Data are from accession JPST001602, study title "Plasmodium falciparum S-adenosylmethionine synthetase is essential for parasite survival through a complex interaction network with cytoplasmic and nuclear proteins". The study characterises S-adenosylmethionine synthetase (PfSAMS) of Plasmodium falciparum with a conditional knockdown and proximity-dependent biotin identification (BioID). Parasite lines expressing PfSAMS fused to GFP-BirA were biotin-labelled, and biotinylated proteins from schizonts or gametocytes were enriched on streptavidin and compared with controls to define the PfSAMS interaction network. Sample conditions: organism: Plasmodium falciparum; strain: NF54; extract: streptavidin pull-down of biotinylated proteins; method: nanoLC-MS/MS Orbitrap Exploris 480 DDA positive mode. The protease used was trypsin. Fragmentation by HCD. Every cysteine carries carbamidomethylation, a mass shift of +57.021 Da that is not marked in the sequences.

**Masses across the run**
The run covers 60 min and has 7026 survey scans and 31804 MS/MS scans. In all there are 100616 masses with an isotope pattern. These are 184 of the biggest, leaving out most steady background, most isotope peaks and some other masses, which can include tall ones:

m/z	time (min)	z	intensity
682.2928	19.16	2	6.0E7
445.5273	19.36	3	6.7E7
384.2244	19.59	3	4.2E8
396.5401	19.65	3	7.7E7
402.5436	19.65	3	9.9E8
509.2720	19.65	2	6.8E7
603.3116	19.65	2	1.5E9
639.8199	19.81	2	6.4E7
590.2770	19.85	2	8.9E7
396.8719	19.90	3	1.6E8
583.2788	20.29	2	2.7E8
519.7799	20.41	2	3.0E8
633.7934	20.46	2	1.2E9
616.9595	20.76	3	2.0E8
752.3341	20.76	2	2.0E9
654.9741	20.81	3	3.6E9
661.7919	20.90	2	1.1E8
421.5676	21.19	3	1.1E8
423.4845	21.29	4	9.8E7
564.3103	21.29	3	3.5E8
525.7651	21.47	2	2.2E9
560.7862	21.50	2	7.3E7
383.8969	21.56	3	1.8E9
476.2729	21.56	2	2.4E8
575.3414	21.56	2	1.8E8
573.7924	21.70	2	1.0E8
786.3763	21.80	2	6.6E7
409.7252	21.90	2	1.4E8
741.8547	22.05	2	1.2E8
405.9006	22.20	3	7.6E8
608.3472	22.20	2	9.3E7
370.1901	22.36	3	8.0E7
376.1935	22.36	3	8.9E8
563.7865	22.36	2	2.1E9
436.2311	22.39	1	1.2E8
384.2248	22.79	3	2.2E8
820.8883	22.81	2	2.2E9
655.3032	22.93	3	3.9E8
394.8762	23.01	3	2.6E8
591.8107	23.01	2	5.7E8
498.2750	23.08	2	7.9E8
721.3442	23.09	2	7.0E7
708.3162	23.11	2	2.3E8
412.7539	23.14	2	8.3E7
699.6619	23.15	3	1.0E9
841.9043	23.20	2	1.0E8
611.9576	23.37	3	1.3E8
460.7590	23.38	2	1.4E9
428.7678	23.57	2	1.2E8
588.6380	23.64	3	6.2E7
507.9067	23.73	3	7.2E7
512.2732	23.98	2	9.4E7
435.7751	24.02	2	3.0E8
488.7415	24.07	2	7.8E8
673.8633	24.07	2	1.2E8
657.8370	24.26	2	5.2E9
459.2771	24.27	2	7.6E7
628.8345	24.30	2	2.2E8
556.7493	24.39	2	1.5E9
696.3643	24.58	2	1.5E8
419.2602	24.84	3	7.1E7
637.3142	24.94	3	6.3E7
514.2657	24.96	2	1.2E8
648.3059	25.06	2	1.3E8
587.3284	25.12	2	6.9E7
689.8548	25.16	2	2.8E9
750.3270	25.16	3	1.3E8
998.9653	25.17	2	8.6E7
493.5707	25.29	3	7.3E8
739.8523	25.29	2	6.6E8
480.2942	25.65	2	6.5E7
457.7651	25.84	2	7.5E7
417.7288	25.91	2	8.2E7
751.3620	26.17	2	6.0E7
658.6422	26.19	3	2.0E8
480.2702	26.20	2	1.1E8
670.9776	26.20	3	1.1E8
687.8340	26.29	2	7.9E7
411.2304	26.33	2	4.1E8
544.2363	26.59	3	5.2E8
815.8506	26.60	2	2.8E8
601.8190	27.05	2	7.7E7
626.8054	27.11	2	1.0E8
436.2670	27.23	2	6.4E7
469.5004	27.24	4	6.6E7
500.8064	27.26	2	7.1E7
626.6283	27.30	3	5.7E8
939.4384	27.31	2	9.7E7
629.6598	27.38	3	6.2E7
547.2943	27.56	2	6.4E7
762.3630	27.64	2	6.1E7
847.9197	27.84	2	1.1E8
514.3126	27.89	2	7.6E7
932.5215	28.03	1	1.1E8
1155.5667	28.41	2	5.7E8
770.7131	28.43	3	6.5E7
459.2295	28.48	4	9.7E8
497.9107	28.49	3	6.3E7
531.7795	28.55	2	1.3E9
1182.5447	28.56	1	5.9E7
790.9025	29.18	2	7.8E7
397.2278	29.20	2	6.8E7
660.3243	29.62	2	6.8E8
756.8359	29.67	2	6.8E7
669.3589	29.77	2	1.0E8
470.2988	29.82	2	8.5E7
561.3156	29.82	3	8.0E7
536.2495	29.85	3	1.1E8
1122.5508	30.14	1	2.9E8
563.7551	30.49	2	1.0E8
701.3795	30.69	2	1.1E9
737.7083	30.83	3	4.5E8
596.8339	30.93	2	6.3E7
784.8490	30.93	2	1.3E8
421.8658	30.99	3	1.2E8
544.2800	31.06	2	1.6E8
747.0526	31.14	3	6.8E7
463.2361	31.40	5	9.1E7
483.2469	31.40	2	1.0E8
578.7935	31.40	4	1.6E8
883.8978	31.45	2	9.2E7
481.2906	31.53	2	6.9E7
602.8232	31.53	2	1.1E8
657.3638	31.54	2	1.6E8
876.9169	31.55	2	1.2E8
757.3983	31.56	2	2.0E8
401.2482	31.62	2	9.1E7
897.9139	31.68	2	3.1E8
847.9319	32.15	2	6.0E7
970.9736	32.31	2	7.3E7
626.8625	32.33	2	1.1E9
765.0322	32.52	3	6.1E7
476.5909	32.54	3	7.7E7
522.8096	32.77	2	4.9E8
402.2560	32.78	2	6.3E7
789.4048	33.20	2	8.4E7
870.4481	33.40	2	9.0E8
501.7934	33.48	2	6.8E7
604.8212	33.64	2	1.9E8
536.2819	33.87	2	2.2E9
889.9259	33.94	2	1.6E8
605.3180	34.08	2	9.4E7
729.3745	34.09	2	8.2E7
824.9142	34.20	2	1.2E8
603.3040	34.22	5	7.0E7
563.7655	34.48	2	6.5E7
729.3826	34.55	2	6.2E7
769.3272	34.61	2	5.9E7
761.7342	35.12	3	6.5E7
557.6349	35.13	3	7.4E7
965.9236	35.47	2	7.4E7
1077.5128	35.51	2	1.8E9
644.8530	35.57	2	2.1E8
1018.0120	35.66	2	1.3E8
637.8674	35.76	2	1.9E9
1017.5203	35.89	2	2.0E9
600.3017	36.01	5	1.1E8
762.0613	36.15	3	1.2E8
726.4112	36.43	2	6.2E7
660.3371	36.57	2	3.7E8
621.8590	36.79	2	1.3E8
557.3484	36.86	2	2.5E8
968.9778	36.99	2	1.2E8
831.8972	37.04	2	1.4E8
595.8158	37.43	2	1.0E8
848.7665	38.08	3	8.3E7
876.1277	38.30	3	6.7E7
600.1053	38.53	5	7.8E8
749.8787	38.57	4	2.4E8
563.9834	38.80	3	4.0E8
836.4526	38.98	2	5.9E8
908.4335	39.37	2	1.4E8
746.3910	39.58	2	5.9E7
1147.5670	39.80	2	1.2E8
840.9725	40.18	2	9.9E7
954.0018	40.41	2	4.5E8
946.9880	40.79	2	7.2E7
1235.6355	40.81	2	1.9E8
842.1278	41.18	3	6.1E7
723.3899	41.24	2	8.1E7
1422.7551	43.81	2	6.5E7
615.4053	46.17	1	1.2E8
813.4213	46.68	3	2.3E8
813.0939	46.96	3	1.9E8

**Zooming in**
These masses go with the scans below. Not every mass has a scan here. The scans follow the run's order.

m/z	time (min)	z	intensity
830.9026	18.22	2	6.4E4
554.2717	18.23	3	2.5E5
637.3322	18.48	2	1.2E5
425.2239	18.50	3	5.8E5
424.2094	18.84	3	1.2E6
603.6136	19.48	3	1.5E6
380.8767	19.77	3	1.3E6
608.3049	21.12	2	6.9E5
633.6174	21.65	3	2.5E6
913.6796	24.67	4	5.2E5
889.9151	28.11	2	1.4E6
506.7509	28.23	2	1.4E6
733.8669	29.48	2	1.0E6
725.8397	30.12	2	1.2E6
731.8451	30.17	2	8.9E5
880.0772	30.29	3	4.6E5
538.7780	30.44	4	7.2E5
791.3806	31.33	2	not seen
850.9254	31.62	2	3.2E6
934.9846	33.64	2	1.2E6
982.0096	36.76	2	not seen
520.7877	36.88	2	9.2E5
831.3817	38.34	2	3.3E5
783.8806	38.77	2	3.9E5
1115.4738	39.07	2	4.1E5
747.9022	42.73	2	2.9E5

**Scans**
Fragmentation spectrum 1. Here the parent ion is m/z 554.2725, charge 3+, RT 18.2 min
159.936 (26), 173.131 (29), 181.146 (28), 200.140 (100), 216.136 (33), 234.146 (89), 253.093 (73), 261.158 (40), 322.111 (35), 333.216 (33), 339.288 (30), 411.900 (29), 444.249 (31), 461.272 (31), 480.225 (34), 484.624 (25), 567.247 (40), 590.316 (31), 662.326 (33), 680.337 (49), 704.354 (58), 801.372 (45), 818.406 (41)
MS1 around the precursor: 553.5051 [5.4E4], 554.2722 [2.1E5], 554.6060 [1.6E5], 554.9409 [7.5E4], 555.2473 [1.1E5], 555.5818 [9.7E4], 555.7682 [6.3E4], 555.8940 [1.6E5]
Candidate peptides:
1. NIDHSIYNNEQVSK - 99%
Fragment ions: {"234.146": "y2", "333.216": "y3", "461.272": "y4", "590.316": "y5", "704.354": "y6", "818.406": "y7", "480.225": "b4", "567.247": "b5", "680.337": "b6", "216.136": "y2-H2O", "444.249": "y4-NH3", "801.372": "y7-NH3", "662.326": "b6-H2O", "200.140": "a2", "253.093": "internal DH"}

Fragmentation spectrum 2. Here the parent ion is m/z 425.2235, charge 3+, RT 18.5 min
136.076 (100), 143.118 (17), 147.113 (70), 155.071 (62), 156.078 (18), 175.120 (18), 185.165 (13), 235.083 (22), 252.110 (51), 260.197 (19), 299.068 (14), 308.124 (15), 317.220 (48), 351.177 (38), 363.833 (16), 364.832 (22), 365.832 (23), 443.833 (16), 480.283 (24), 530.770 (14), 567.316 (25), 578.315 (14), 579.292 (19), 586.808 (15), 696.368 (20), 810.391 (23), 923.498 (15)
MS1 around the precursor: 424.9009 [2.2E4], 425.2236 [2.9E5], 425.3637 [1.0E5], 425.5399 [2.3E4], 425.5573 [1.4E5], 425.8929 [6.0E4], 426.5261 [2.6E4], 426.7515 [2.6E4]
Candidate peptides:
1. VNHINESYGIK - 99%
Fragment ions: {"147.113": "y1", "260.197": "y2", "317.220": "y3", "480.283": "y4", "567.316": "y5", "696.368": "y6", "810.391": "y7", "923.498": "y8", "530.770": "y9++", "351.177": "b3", "578.315": "b5", "579.292": "y10-NH3++", "252.110": "internal NH", "308.124": "internal SYG", "136.076": "Y immonium"}

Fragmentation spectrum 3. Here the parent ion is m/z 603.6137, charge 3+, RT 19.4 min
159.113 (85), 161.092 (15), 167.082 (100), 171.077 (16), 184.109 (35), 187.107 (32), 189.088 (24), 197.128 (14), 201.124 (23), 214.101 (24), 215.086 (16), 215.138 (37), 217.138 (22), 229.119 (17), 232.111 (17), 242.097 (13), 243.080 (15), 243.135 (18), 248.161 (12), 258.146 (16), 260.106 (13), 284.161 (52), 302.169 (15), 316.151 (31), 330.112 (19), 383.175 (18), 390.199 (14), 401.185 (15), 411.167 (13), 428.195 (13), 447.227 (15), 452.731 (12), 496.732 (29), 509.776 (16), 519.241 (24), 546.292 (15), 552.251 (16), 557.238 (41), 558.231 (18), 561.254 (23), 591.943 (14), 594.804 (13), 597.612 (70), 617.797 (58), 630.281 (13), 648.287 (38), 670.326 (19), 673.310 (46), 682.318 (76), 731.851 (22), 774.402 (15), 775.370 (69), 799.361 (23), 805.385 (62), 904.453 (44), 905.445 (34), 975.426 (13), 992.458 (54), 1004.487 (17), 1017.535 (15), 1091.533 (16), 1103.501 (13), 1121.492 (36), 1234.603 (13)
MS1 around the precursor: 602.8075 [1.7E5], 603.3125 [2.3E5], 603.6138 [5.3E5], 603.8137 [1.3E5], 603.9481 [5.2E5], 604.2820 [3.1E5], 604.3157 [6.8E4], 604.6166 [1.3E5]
Candidate peptides:
1. QMSVELESEKEENEK - 99%
Fragment ions: {"390.199": "y3", "519.241": "y4", "648.287": "y5", "992.458": "y8", "496.732": "y8++", "1121.492": "y9", "561.254": "y9++", "617.797": "y10++", "682.318": "y11++", "731.851": "y12++", "775.370": "y13++", "260.106": "b2", "258.146": "y2-H2O", "630.281": "y5-H2O", "975.426": "y8-NH3", "1103.501": "y9-H2O", "552.251": "y9-H2O++", "673.310": "y11-H2O++", "242.097": "b2-H2O", "243.080": "b2-NH3", "330.112": "b3-NH3", "428.195": "b4-H2O", "557.238": "b5-H2O", "558.231": "b5-NH3", "670.326": "b6-H2O", "799.361": "b7-H2O", "232.111": "a2", "597.612": "precursor-H2O+++", "159.113": "internal SV-CO", "187.107": "internal SV", "201.124": "internal VE-CO", "215.138": "internal EL-CO", "229.119": "internal VE", "243.135": "internal EL", "316.151": "internal SVE"}

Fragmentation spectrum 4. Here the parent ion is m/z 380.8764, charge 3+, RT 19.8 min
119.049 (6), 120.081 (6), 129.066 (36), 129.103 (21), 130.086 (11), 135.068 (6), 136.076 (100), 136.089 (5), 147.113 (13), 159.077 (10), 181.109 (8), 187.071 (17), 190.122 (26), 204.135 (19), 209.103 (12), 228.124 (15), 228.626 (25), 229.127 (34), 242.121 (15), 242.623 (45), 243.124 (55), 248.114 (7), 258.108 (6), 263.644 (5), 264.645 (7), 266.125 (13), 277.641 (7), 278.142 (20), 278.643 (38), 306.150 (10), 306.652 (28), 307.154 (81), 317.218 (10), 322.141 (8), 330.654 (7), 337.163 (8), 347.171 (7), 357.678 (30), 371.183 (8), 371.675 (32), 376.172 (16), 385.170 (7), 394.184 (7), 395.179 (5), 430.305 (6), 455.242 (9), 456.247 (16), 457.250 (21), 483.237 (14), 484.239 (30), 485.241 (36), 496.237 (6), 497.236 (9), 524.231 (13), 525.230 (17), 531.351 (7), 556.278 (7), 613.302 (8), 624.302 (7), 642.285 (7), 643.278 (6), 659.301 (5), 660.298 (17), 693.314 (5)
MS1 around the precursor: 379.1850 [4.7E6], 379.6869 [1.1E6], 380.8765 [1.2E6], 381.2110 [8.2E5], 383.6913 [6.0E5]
Candidate peptides:
1. THHYATLLGK - 85%
2. something else - 15%
Fragment ions: {"147.113": "y1", "204.135": "y2", "317.218": "y3", "430.305": "y4", "531.351": "y5", "376.172": "b3", "129.103": "y1-H2O", "130.086": "y1-NH3", "693.314": "b6-H2O", "136.076": "Y immonium"}

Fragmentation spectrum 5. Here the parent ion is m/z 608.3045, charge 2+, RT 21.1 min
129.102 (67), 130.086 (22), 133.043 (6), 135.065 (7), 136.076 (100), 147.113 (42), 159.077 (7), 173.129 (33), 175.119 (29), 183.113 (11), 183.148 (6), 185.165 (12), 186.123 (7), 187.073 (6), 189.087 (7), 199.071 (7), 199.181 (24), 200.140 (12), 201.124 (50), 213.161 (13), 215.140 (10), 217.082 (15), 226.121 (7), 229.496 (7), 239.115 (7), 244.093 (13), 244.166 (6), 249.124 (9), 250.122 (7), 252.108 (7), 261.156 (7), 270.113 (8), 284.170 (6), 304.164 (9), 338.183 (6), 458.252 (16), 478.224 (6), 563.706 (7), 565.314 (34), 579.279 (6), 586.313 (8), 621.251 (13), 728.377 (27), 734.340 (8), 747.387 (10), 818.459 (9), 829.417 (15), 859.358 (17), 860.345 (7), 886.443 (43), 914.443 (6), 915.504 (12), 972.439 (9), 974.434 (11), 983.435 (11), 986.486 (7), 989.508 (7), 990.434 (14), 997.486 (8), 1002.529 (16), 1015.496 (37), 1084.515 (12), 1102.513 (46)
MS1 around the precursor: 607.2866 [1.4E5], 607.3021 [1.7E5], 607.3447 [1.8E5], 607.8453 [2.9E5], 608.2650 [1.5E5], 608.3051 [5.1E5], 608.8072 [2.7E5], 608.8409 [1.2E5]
Candidate peptides:
1. ISEGTYGAVYR - 99%
Fragment ions: {"175.119": "y1", "338.183": "y2", "565.314": "y5", "728.377": "y6", "829.417": "y7", "886.443": "y8", "1015.496": "y9", "1102.513": "y10", "201.124": "b2", "997.486": "y9-H2O", "1084.515": "y10-H2O", "183.113": "b2-H2O", "173.129": "a2", "159.077": "internal GT", "187.073": "internal EG", "189.087": "internal SE-CO", "199.071": "internal SE-H2O", "217.082": "internal SE", "136.076": "Y immonium"}

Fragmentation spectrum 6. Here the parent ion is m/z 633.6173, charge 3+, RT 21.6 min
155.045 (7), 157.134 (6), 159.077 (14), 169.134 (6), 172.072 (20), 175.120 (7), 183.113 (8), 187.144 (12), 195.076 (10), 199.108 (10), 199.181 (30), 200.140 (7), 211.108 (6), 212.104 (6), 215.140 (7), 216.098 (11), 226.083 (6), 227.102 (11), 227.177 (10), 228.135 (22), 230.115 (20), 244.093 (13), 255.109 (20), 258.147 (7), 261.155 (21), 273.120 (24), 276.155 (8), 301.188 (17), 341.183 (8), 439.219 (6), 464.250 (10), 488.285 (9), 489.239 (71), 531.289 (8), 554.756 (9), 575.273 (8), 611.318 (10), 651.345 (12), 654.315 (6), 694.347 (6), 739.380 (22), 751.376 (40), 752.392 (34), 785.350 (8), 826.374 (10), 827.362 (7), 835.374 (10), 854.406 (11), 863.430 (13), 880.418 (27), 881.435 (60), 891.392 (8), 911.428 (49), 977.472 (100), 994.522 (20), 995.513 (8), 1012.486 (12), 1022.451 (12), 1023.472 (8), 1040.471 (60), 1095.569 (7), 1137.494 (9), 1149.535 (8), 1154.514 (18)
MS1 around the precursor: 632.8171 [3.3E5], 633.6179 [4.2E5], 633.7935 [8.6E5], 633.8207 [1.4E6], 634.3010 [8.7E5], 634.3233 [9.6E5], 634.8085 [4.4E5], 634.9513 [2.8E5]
Candidate peptides:
1. TQENNYHNLMNTYEK - 90%
Fragment ions: {"276.155": "y2", "439.219": "y3", "654.315": "y5", "785.350": "y6", "1012.486": "y8", "1149.535": "y9", "575.273": "y9++", "835.374": "y13++", "230.115": "b2", "258.147": "y2-H2O", "211.108": "y3-H2O++", "880.418": "y7-H2O", "826.374": "y13-H2O++", "212.104": "b2-H2O"}

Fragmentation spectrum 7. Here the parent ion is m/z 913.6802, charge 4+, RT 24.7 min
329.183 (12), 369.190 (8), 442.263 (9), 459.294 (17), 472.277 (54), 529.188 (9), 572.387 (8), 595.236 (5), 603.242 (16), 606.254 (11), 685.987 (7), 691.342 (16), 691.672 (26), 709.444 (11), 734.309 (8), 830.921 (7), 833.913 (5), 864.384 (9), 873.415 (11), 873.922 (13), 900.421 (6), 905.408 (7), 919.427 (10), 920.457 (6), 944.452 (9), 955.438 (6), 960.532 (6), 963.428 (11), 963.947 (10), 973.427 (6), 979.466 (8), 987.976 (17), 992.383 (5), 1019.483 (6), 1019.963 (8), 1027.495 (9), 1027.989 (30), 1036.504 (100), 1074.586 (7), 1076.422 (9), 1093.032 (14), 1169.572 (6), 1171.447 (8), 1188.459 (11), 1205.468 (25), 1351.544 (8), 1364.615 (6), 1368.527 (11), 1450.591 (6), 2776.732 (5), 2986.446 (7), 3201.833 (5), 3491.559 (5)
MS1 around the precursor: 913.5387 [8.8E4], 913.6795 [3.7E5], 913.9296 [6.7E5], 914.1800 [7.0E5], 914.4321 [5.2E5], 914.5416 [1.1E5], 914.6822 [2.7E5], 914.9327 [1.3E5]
Candidate peptides:
1. NVDNYQNNNEYVIPSNDDNNQINNHHINVVK - 90%
Fragment ions: {"459.294": "y4", "572.387": "y5", "709.444": "y6", "960.532": "y8", "1074.586": "y9", "944.452": "y16++", "987.976": "y17++", "1036.504": "y18++", "691.342": "y18+++", "1093.032": "y19++", "606.254": "b5", "734.309": "b6", "1076.422": "b9", "1205.468": "b10", "1368.527": "b11", "442.263": "y4-NH3", "979.466": "y17-NH3++", "1027.495": "y18-H2O++", "1027.989": "y18-NH3++", "1188.459": "b10-NH3", "1351.544": "b11-NH3", "1450.591": "b12-NH3", "529.188": "internal PSNDD", "691.672": "y18+++ M+1"}

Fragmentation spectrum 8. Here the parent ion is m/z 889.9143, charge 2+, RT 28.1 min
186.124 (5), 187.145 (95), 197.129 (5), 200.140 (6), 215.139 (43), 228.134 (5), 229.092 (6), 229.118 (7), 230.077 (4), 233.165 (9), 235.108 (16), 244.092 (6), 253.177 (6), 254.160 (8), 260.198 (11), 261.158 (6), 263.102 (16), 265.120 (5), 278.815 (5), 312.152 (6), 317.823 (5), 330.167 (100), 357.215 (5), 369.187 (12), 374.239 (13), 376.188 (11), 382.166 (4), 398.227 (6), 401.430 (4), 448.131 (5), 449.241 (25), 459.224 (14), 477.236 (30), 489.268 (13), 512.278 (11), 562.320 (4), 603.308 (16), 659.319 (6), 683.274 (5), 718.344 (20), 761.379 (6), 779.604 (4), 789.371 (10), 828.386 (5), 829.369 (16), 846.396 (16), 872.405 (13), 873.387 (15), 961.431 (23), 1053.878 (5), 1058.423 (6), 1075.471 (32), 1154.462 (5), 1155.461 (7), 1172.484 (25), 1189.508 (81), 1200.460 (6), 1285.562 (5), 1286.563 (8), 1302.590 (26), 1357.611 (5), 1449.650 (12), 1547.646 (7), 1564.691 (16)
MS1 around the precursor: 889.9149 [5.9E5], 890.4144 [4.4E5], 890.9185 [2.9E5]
Candidate peptides:
1. TLDFINNDQDNDNLK - 99%
Fragment ions: {"260.198": "y2", "374.239": "y3", "489.268": "y4", "603.308": "y5", "718.344": "y6", "846.396": "y7", "961.431": "y8", "1075.471": "y9", "1189.508": "y10", "1302.590": "y11", "1449.650": "y12", "1564.691": "y13", "215.139": "b2", "330.167": "b3", "477.236": "b4", "357.215": "y3-NH3", "828.386": "y7-H2O", "829.369": "y7-NH3", "1172.484": "y10-NH3", "1285.562": "y11-NH3", "1547.646": "y13-NH3", "197.129": "b2-H2O", "312.152": "b3-H2O", "459.224": "b4-H2O", "187.145": "a2", "449.241": "a4", "200.140": "internal IN-CO", "228.134": "internal IN", "229.092": "internal NN", "229.118": "internal LD", "230.077": "internal ND", "233.165": "internal FI-CO", "235.108": "internal DF-CO", "244.092": "internal DQ", "261.158": "internal FI", "263.102": "internal DF", "376.188": "internal LDF", "1286.563": "y11-NH3 M+1"}

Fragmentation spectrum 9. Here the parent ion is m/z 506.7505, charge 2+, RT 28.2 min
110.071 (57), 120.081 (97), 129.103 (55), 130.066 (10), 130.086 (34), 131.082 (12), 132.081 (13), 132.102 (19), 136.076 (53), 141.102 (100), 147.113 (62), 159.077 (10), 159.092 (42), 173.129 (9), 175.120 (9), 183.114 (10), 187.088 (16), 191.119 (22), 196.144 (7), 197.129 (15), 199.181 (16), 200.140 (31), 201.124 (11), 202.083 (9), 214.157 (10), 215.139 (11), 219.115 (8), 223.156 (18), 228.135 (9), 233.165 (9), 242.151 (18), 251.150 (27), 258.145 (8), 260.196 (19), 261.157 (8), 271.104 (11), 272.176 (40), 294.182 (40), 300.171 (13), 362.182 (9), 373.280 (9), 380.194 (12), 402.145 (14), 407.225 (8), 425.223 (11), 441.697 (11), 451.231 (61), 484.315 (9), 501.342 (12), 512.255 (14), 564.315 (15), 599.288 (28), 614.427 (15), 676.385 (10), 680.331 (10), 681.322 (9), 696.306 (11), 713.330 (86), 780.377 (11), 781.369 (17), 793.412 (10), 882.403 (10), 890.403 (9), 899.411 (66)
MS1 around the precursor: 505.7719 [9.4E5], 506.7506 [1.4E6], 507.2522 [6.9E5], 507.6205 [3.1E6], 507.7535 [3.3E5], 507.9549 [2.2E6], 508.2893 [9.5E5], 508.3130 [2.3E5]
Candidate peptides:
1. IWNSSMFK - 99%
Fragment ions: {"147.113": "y1", "294.182": "y2", "425.223": "y3", "512.255": "y4", "599.288": "y5", "713.330": "y6", "899.411": "y7", "300.171": "b2", "129.103": "y1-H2O", "130.086": "y1-NH3", "696.306": "y6-NH3", "441.697": "y7-NH3++", "272.176": "a2", "120.081": "F immonium", "159.092": "W immonium"}
Further peaks fit a co-eluting peptide: HIEAINNDIQIIK (3+), giving b2 251.150, y2 260.196, y3 373.280, b3 380.194, b4 451.231, y4 501.342, b5 564.315, y5 614.427

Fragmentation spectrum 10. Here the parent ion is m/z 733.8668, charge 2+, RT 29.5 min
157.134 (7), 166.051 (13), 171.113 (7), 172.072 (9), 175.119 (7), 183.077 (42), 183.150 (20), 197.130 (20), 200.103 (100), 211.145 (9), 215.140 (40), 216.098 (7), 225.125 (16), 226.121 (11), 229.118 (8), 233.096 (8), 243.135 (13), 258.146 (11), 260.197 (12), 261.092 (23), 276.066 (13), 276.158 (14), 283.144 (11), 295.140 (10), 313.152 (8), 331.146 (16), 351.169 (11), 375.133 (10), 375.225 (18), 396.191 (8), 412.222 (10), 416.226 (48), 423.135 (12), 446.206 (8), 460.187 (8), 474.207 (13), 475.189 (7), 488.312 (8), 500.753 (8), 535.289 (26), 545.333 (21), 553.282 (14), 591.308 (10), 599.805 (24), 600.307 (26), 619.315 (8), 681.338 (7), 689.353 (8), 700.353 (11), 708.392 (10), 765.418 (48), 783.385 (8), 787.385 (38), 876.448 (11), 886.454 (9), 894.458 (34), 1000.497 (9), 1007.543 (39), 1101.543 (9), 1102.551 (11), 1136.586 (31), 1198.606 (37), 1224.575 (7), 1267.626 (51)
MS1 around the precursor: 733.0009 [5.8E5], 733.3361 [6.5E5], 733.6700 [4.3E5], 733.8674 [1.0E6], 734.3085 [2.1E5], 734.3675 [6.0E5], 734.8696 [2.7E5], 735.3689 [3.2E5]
Candidate peptides:
1. AQMELEGYGLVEK - 99%
Fragment ions: {"276.158": "y2", "375.225": "y3", "488.312": "y4", "545.333": "y5", "708.392": "y6", "765.418": "y7", "894.458": "y8", "1007.543": "y9", "1136.586": "y10", "1267.626": "y11", "200.103": "b2", "331.146": "b3", "460.187": "b4", "258.146": "y2-H2O", "876.448": "y8-H2O", "183.077": "b2-NH3", "171.113": "internal GL", "229.118": "internal VE", "233.096": "internal ME-CO", "261.092": "internal ME"}
Further peaks fit a co-eluting peptide: ELGNCDFYPTNVSFHPSGR (3+), giving y1 175.119, b2 243.135, y4 416.226, y5 553.282, y6 700.353, y7 787.385, y8 886.454, y9 1000.497, y10 1101.543, y11 1198.606

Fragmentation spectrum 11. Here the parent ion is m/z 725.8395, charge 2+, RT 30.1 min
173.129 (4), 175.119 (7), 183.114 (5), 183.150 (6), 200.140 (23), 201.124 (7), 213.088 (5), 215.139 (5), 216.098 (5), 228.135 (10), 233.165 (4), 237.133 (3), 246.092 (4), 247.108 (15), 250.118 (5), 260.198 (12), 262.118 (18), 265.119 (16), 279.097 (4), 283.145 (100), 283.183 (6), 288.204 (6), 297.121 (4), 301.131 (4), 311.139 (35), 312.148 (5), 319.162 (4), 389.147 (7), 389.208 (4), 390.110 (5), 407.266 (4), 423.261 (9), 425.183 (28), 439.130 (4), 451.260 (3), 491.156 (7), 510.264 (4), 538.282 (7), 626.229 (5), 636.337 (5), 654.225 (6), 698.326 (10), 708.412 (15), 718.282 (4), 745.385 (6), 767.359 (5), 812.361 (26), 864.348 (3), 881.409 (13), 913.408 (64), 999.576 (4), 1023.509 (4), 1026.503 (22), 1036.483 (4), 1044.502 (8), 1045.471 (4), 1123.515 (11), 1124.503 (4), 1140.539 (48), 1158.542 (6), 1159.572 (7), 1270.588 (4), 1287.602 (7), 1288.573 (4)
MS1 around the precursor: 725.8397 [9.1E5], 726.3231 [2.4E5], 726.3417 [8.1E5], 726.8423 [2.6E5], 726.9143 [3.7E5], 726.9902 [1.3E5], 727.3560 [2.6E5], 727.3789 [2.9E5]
Candidate peptides:
1. YFNITNCDYIK - 99%
Fragment ions: {"260.198": "y2", "423.261": "y3", "538.282": "y4", "698.326": "y5", "812.361": "y6", "913.408": "y7", "1026.503": "y8", "1140.539": "y9", "1287.602": "y10", "311.139": "b2", "425.183": "b3", "1123.515": "y9-NH3", "1270.588": "y10-NH3", "283.145": "a2", "200.140": "internal NI-CO", "215.139": "internal IT", "216.098": "internal TN", "228.135": "internal NI", "262.118": "internal FN", "279.097": "internal DY", "390.110": "internal NCD", "439.130": "internal CDY", "491.156": "internal TNCD"}

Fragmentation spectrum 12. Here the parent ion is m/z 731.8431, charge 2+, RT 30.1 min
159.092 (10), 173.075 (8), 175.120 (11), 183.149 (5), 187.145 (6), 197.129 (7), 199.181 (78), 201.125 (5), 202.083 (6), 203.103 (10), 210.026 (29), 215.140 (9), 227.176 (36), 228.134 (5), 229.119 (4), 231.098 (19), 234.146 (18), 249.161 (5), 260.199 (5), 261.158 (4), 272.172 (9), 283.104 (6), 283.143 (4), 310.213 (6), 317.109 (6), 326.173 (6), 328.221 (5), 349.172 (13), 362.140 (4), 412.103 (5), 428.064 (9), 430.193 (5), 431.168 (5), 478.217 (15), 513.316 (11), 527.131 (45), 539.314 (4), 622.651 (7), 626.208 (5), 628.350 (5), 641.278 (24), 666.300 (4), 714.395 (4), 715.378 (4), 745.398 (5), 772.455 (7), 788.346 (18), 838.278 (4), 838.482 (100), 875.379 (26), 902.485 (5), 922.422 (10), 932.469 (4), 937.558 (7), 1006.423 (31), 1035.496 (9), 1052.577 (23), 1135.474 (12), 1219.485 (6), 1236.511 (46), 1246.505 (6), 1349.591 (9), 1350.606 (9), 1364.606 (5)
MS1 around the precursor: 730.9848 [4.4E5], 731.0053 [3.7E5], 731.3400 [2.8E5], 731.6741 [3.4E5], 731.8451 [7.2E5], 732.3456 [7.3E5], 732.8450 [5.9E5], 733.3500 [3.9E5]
Candidate peptides:
1. ILTEMSFYEDSK - 99%
Fragment ions: {"234.146": "y2", "349.172": "y3", "478.217": "y4", "641.278": "y5", "788.346": "y6", "875.379": "y7", "1006.423": "y8", "1135.474": "y9", "1236.511": "y10", "1349.591": "y11", "227.176": "b2", "328.221": "b3", "1219.485": "y10-NH3", "666.300": "y11-H2O++", "310.213": "b3-H2O", "199.181": "a2", "187.145": "internal LT-CO", "197.129": "internal LT-H2O", "203.103": "internal TE-CO", "215.140": "internal LT", "231.098": "internal TE", "362.140": "internal TEM", "1350.606": "y11 M+1"}

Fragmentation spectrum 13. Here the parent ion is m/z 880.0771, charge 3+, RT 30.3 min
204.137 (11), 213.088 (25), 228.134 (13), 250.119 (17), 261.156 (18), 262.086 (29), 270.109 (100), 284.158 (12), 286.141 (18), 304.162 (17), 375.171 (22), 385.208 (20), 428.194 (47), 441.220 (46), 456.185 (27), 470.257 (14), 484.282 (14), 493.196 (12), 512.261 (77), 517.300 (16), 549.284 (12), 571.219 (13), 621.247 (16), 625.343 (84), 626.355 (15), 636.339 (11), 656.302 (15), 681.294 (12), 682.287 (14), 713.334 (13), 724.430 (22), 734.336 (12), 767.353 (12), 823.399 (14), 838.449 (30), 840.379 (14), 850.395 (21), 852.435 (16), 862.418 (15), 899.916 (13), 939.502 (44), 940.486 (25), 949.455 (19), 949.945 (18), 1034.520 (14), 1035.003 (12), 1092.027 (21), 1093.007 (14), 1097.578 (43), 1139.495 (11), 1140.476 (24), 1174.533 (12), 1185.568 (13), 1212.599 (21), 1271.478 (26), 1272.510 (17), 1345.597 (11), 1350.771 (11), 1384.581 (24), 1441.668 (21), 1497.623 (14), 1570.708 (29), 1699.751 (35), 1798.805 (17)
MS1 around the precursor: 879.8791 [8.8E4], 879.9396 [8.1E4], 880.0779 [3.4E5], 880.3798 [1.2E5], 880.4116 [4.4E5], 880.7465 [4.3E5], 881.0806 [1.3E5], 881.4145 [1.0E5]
Candidate peptides:
1. GPDWN(+0.98)GIVVEENDDGTTNVLAHER - 95%
Fragment ions: {"304.162": "y2", "441.220": "y3", "512.261": "y4", "625.343": "y5", "838.449": "y7", "939.502": "y8", "470.257": "y8++", "1097.578": "y10", "549.284": "y10++", "1212.599": "y11", "1441.668": "y13", "1570.708": "y14", "1699.751": "y15", "850.395": "y15++", "1798.805": "y16", "899.916": "y16++", "949.455": "y17++", "1034.520": "y19++", "1092.027": "y20++", "270.109": "b3", "456.185": "b4", "571.219": "b5", "840.379": "b8", "428.194": "a4", "213.088": "internal PD", "286.141": "internal N(+0.98)GI", "385.208": "internal N(+0.98)GIV"}

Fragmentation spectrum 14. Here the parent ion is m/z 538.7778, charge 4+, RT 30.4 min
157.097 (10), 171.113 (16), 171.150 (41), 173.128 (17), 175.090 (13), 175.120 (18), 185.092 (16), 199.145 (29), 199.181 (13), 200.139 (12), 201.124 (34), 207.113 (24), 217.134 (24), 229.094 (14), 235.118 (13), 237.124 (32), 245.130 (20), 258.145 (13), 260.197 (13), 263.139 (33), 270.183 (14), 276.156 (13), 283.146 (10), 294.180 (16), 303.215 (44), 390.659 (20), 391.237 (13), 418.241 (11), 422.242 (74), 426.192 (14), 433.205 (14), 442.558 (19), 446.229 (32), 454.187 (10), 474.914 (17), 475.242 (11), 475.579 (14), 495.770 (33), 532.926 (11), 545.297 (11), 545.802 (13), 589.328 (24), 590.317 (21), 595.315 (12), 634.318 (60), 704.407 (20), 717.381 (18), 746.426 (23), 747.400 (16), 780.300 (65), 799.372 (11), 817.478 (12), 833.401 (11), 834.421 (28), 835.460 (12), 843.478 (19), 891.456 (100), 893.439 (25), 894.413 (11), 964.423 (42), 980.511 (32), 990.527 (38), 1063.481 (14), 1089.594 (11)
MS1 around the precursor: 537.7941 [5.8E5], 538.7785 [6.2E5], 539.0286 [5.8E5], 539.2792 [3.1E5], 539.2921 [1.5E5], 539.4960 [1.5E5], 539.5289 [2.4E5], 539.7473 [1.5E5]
Candidate peptides:
1. MANHPNDIAVVVGSITDDKR - 99%
Fragment ions: {"175.120": "y1", "303.215": "y2", "418.241": "y3", "634.318": "y5", "747.400": "y6", "834.421": "y7", "891.456": "y8", "446.229": "y8++", "990.527": "y9", "495.770": "y9++", "1089.594": "y10", "545.297": "y10++", "454.187": "b4", "780.300": "b7", "390.659": "b7++", "964.423": "b9", "1063.481": "b10", "175.090": "a2", "426.192": "a4", "258.145": "internal GSI", "270.183": "internal AVV", "545.802": "y10++ M+1"}

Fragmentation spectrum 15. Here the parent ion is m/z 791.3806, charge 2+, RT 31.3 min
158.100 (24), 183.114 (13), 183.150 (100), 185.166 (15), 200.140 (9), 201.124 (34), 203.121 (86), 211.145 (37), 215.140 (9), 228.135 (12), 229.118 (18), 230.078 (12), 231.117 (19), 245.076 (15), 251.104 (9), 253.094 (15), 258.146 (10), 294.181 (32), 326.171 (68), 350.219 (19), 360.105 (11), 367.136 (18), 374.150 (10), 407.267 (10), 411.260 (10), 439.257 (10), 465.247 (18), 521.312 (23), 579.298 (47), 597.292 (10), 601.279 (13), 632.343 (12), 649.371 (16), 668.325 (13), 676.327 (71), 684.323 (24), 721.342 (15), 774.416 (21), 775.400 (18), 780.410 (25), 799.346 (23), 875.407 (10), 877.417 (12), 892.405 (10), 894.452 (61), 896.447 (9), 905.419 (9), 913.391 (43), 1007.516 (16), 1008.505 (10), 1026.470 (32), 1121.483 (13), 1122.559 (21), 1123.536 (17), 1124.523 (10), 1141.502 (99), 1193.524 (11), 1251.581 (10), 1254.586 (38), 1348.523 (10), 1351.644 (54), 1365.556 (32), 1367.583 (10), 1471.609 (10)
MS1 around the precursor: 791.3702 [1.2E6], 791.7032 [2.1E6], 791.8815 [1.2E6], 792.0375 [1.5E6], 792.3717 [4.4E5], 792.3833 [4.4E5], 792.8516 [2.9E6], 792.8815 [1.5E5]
Candidate peptides:
1. MVPLDLNDSSSFEK - 99%
Fragment ions: {"597.292": "y5", "684.323": "y6", "799.346": "y7", "913.391": "y8", "1026.470": "y9", "1141.502": "y10", "1254.586": "y11", "1351.644": "y12", "676.327": "y12++", "231.117": "b2", "258.146": "y2-H2O", "203.121": "a2", "326.171": "internal PLD", "439.257": "internal PLDL", "668.325": "internal PLDLND"}
Further peaks fit a co-eluting peptide: IVHDNPDTNDEDINMQNLFK (3+), giving y2 294.181, b3 350.219, y3 407.267, b4 465.247, y4 521.312, y5 649.371, y6 780.410, y7 894.452, b10 1121.483, y9 1122.559, b12 1365.556

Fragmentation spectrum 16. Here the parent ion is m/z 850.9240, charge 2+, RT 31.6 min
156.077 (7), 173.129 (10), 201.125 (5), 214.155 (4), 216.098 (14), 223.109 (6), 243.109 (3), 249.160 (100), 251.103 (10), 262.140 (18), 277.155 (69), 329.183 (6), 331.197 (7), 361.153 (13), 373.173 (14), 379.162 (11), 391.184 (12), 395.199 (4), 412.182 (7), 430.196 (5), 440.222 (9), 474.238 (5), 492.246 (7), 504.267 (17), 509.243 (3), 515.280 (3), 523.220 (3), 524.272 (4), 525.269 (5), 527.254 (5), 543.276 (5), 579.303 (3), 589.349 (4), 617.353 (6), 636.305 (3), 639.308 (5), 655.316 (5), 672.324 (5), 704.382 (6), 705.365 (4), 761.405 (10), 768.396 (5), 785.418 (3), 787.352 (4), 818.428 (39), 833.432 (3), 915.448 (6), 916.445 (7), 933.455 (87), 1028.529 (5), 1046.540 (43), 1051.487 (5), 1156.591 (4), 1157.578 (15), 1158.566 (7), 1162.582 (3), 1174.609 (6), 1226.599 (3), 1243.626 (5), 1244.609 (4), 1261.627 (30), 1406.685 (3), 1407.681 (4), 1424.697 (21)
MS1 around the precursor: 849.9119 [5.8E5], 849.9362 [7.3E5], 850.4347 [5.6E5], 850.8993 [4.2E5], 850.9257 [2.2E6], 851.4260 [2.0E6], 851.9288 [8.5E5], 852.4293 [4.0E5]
Candidate peptides:
1. YLYSQLN(+0.98)GGSLLEDK - 99%
Fragment ions: {"262.140": "y2", "391.184": "y3", "504.267": "y4", "617.353": "y5", "704.382": "y6", "761.405": "y7", "818.428": "y8", "933.455": "y9", "1046.540": "y10", "1174.609": "y11", "1261.627": "y12", "1424.697": "y13", "277.155": "b2", "440.222": "b3", "527.254": "b4", "655.316": "b5", "768.396": "b6", "373.173": "y3-H2O", "915.448": "y9-H2O", "1028.529": "y10-H2O", "1156.591": "y11-H2O", "1157.578": "y11-NH3", "1243.626": "y12-H2O", "1244.609": "y12-NH3", "1406.685": "y13-H2O", "1407.681": "y13-NH3", "509.243": "b4-H2O", "249.160": "a2", "173.129": "internal SL-CO", "201.125": "internal SL", "216.098": "internal SQ", "223.109": "internal YS-CO", "251.103": "internal YS", "329.183": "internal SQL", "361.153": "internal YSQ-H2O", "379.162": "internal YSQ", "492.246": "internal LYSQ"}

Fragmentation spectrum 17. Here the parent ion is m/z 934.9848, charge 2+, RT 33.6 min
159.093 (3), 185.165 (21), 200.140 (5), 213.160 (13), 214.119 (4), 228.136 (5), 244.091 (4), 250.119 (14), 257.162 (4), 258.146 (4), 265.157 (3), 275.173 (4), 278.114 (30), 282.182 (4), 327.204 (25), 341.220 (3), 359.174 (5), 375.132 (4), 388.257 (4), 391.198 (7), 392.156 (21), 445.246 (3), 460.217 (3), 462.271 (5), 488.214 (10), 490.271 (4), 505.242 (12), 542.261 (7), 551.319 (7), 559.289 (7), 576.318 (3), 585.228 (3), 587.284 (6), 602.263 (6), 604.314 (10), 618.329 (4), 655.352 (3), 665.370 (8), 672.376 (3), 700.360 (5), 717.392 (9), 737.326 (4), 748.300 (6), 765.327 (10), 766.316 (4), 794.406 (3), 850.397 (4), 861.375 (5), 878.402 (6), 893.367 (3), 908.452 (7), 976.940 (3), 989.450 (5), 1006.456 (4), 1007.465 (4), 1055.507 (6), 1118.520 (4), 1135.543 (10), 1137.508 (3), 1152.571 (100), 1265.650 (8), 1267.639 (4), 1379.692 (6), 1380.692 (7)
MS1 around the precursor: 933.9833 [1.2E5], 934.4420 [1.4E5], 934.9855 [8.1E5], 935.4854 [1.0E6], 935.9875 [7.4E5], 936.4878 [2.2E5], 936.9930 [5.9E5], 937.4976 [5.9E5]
Candidate peptides:
1. LVNYNIPFNENYLQK - 99%
Fragment ions: {"275.173": "y2", "388.257": "y3", "551.319": "y4", "665.370": "y5", "794.406": "y6", "908.452": "y7", "1055.507": "y8", "1152.571": "y9", "1265.650": "y10", "1379.692": "y11", "213.160": "b2", "327.204": "b3", "490.271": "b4", "604.314": "b5", "717.392": "b6", "257.162": "y2-H2O", "258.146": "y2-NH3", "1135.543": "y9-NH3", "587.284": "b5-NH3", "700.360": "b6-NH3", "185.165": "a2", "462.271": "a4", "576.318": "a5", "200.140": "internal NI-CO", "214.119": "internal VN", "228.136": "internal NI", "244.091": "internal NE", "250.119": "internal NY-CO", "278.114": "internal NY", "359.174": "internal PFN", "391.198": "internal YNI", "392.156": "internal NYN", "488.214": "internal PFNE", "505.242": "internal NYNI", "765.327": "internal PFNENY", "1380.692": "y11 M+1"}

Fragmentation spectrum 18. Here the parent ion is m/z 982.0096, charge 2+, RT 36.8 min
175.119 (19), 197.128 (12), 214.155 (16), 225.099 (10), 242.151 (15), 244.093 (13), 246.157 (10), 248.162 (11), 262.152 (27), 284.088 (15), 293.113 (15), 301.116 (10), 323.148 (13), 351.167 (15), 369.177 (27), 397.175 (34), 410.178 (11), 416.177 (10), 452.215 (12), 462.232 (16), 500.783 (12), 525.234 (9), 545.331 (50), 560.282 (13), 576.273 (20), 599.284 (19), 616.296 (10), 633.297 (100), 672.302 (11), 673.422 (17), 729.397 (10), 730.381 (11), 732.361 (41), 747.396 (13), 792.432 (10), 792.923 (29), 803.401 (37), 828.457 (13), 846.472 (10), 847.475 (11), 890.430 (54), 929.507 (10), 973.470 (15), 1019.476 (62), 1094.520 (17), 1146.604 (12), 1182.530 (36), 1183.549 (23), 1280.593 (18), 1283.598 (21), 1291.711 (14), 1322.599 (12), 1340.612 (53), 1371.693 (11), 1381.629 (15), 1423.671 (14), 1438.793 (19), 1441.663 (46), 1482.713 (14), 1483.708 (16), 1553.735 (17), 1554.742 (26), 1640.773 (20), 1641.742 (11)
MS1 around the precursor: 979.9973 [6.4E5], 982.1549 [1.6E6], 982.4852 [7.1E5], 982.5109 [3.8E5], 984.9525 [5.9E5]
Candidate peptides: unidentified

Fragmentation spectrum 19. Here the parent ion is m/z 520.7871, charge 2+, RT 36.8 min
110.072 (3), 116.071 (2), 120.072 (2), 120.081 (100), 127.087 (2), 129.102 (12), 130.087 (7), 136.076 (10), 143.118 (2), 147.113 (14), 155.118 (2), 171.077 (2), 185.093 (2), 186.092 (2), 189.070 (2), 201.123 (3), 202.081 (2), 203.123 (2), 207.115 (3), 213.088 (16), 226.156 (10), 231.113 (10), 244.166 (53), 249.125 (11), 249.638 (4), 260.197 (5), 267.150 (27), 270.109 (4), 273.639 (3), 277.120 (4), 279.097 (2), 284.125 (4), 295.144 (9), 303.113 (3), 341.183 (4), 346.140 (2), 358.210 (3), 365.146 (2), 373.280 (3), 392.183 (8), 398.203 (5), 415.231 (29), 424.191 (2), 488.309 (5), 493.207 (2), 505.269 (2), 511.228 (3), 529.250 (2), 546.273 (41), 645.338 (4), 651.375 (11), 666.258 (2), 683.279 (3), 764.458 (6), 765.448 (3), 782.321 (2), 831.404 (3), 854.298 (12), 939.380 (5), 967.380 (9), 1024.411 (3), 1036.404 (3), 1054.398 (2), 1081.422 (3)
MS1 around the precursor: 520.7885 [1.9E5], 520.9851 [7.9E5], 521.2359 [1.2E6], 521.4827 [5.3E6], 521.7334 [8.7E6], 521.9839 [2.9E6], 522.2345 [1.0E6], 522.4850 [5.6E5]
Candidate peptides:
1. EFLYDLIK - 95%
Fragment ions: {"147.113": "y1", "260.197": "y2", "373.280": "y3", "488.309": "y4", "651.375": "y5", "764.458": "y6", "277.120": "b2", "129.102": "y1-H2O", "130.087": "y1-NH3", "249.125": "a2", "392.183": "internal LYD", "505.269": "internal LYDL", "120.081": "F immonium", "136.076": "Y immonium"}

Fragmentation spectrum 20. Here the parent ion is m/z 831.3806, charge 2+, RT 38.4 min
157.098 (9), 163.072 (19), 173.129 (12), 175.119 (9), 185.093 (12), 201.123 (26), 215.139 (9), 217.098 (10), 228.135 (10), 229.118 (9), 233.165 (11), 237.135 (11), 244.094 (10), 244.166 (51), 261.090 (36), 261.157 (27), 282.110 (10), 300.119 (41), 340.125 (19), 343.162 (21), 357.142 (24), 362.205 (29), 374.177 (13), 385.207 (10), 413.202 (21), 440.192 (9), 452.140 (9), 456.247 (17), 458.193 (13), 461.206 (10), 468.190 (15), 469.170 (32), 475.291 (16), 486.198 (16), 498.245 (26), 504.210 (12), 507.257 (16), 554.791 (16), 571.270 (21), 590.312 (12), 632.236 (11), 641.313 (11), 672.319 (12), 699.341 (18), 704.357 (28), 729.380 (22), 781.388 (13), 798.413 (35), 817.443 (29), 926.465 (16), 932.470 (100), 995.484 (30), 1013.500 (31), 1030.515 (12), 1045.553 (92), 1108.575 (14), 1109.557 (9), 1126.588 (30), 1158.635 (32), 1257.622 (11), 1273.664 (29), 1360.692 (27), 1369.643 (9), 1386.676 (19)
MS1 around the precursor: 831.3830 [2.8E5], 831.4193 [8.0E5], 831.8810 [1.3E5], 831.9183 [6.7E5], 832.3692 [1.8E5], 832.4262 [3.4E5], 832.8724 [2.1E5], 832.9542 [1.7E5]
Candidate peptides:
1. (-17.03)-QNNEYYESFFIPK - 90%
Fragment ions: {"244.166": "y2", "1030.515": "y8", "340.125": "b3", "469.170": "b4", "632.236": "b5", "1013.500": "y8-NH3", "507.257": "y8-NH3++", "452.140": "b4-NH3"}
Further peaks fit a co-eluting peptide: KNNNDLVQSIMELSG (2+), giving y2 163.072, b6 699.341, b7 798.413, b8 926.465, b10 1126.588, b11 1257.622, b12 1386.676

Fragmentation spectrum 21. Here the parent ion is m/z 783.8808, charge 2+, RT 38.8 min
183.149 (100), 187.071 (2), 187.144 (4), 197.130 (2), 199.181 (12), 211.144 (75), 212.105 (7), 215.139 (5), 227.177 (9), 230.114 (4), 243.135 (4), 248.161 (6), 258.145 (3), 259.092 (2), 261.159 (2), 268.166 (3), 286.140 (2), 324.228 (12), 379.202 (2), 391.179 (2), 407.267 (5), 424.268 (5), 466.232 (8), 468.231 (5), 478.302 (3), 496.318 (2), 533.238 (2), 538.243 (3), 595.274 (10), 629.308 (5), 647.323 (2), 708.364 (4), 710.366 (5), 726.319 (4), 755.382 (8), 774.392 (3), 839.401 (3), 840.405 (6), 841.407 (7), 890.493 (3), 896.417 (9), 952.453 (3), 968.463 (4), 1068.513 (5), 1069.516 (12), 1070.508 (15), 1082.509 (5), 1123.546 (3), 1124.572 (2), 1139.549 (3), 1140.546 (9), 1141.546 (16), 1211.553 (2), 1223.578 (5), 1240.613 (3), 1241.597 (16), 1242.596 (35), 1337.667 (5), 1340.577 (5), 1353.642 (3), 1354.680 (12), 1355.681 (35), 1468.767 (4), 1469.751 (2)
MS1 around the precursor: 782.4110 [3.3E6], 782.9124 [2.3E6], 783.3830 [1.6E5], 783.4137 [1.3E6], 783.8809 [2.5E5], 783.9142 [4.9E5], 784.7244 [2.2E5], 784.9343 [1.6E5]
Candidate peptides:
1. ILEEWGLMGFDEK - 90%
Fragment ions: {"391.179": "y3", "538.243": "y4", "595.274": "y5", "726.319": "y6", "839.401": "y7", "896.417": "y8", "1082.509": "y9", "1211.553": "y10", "1340.577": "y11", "227.177": "b2", "258.145": "y2-H2O", "533.238": "y9-NH3++", "199.181": "a2"}

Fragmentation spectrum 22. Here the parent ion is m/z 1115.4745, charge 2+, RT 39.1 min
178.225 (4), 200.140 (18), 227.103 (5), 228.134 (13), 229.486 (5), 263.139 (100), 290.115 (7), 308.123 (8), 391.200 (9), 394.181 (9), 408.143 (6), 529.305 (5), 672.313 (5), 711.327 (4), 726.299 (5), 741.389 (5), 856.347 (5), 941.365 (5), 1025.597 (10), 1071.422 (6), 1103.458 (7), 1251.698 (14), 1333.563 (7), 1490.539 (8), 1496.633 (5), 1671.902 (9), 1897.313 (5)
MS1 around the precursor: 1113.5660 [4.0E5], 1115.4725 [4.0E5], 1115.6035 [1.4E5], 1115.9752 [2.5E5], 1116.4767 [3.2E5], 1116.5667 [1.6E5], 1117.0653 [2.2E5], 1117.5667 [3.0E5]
Candidate peptides:
1. NLYEDVYSEEKGDMYMPF - 90%
Fragment ions: {"263.139": "y2", "394.181": "y3", "1333.563": "y11", "1496.633": "y12", "228.134": "b2", "391.200": "b3", "200.140": "a2", "408.143": "internal YED"}

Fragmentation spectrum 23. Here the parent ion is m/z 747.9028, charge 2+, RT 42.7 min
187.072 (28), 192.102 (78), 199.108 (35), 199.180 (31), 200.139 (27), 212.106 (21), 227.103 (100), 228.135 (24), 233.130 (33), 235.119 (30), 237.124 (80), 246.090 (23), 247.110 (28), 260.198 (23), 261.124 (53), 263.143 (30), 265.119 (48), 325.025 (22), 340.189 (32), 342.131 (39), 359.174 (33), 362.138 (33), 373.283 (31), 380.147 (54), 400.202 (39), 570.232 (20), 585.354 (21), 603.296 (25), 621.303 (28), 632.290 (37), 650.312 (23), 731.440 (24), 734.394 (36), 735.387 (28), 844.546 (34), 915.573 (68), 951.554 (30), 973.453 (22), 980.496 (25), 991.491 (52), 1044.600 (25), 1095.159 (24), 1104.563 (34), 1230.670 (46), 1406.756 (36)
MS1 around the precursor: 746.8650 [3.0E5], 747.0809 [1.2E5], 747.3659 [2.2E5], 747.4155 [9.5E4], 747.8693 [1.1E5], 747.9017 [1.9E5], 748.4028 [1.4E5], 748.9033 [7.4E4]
Candidate peptides:
1. YTDAEALMNILIK - 99%
Fragment ions: {"260.198": "y2", "373.283": "y3", "915.573": "y8", "1230.670": "y11", "265.119": "b2", "380.147": "b3", "247.110": "b2-H2O", "362.138": "b3-H2O", "237.124": "a2", "359.174": "internal LMN"}

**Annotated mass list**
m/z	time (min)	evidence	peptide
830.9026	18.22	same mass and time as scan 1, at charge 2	NIDHSIYNNEQVSK
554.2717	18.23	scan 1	NIDHSIYNNEQVSK
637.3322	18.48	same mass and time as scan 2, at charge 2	VNHINESYGIK
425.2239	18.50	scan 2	VNHINESYGIK
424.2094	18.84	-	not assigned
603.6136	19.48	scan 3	QMSVELESEKEENEK
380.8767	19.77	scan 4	THHYATLLGK
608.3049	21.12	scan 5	ISEGTYGAVYR
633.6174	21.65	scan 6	TQENNYHNLMNTYEK
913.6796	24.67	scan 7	NVDNYQNNNEYVIPSNDDNNQINNHHINVVK
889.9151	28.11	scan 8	TLDFINNDQDNDNLK
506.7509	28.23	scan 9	IWNSSMFK
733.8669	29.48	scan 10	AQMELEGYGLVEK
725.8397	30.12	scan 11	YFNITNCDYIK
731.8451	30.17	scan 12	ILTEMSFYEDSK
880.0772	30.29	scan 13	GPDWN(+0.98)GIVVEENDDGTTNVLAHER
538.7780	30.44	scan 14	MANHPNDIAVVVGSITDDKR
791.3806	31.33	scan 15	MVPLDLNDSSSFEK
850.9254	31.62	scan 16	YLYSQLN(+0.98)GGSLLEDK
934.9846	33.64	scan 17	LVNYNIPFNENYLQK
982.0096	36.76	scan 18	not assigned
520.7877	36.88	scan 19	EFLYDLIK
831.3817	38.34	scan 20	(-17.03)-QNNEYYESFFIPK
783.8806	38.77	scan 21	ILEEWGLMGFDEK
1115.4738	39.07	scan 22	NLYEDVYSEEKGDMYMPF
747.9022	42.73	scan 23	YTDAEALMNILIK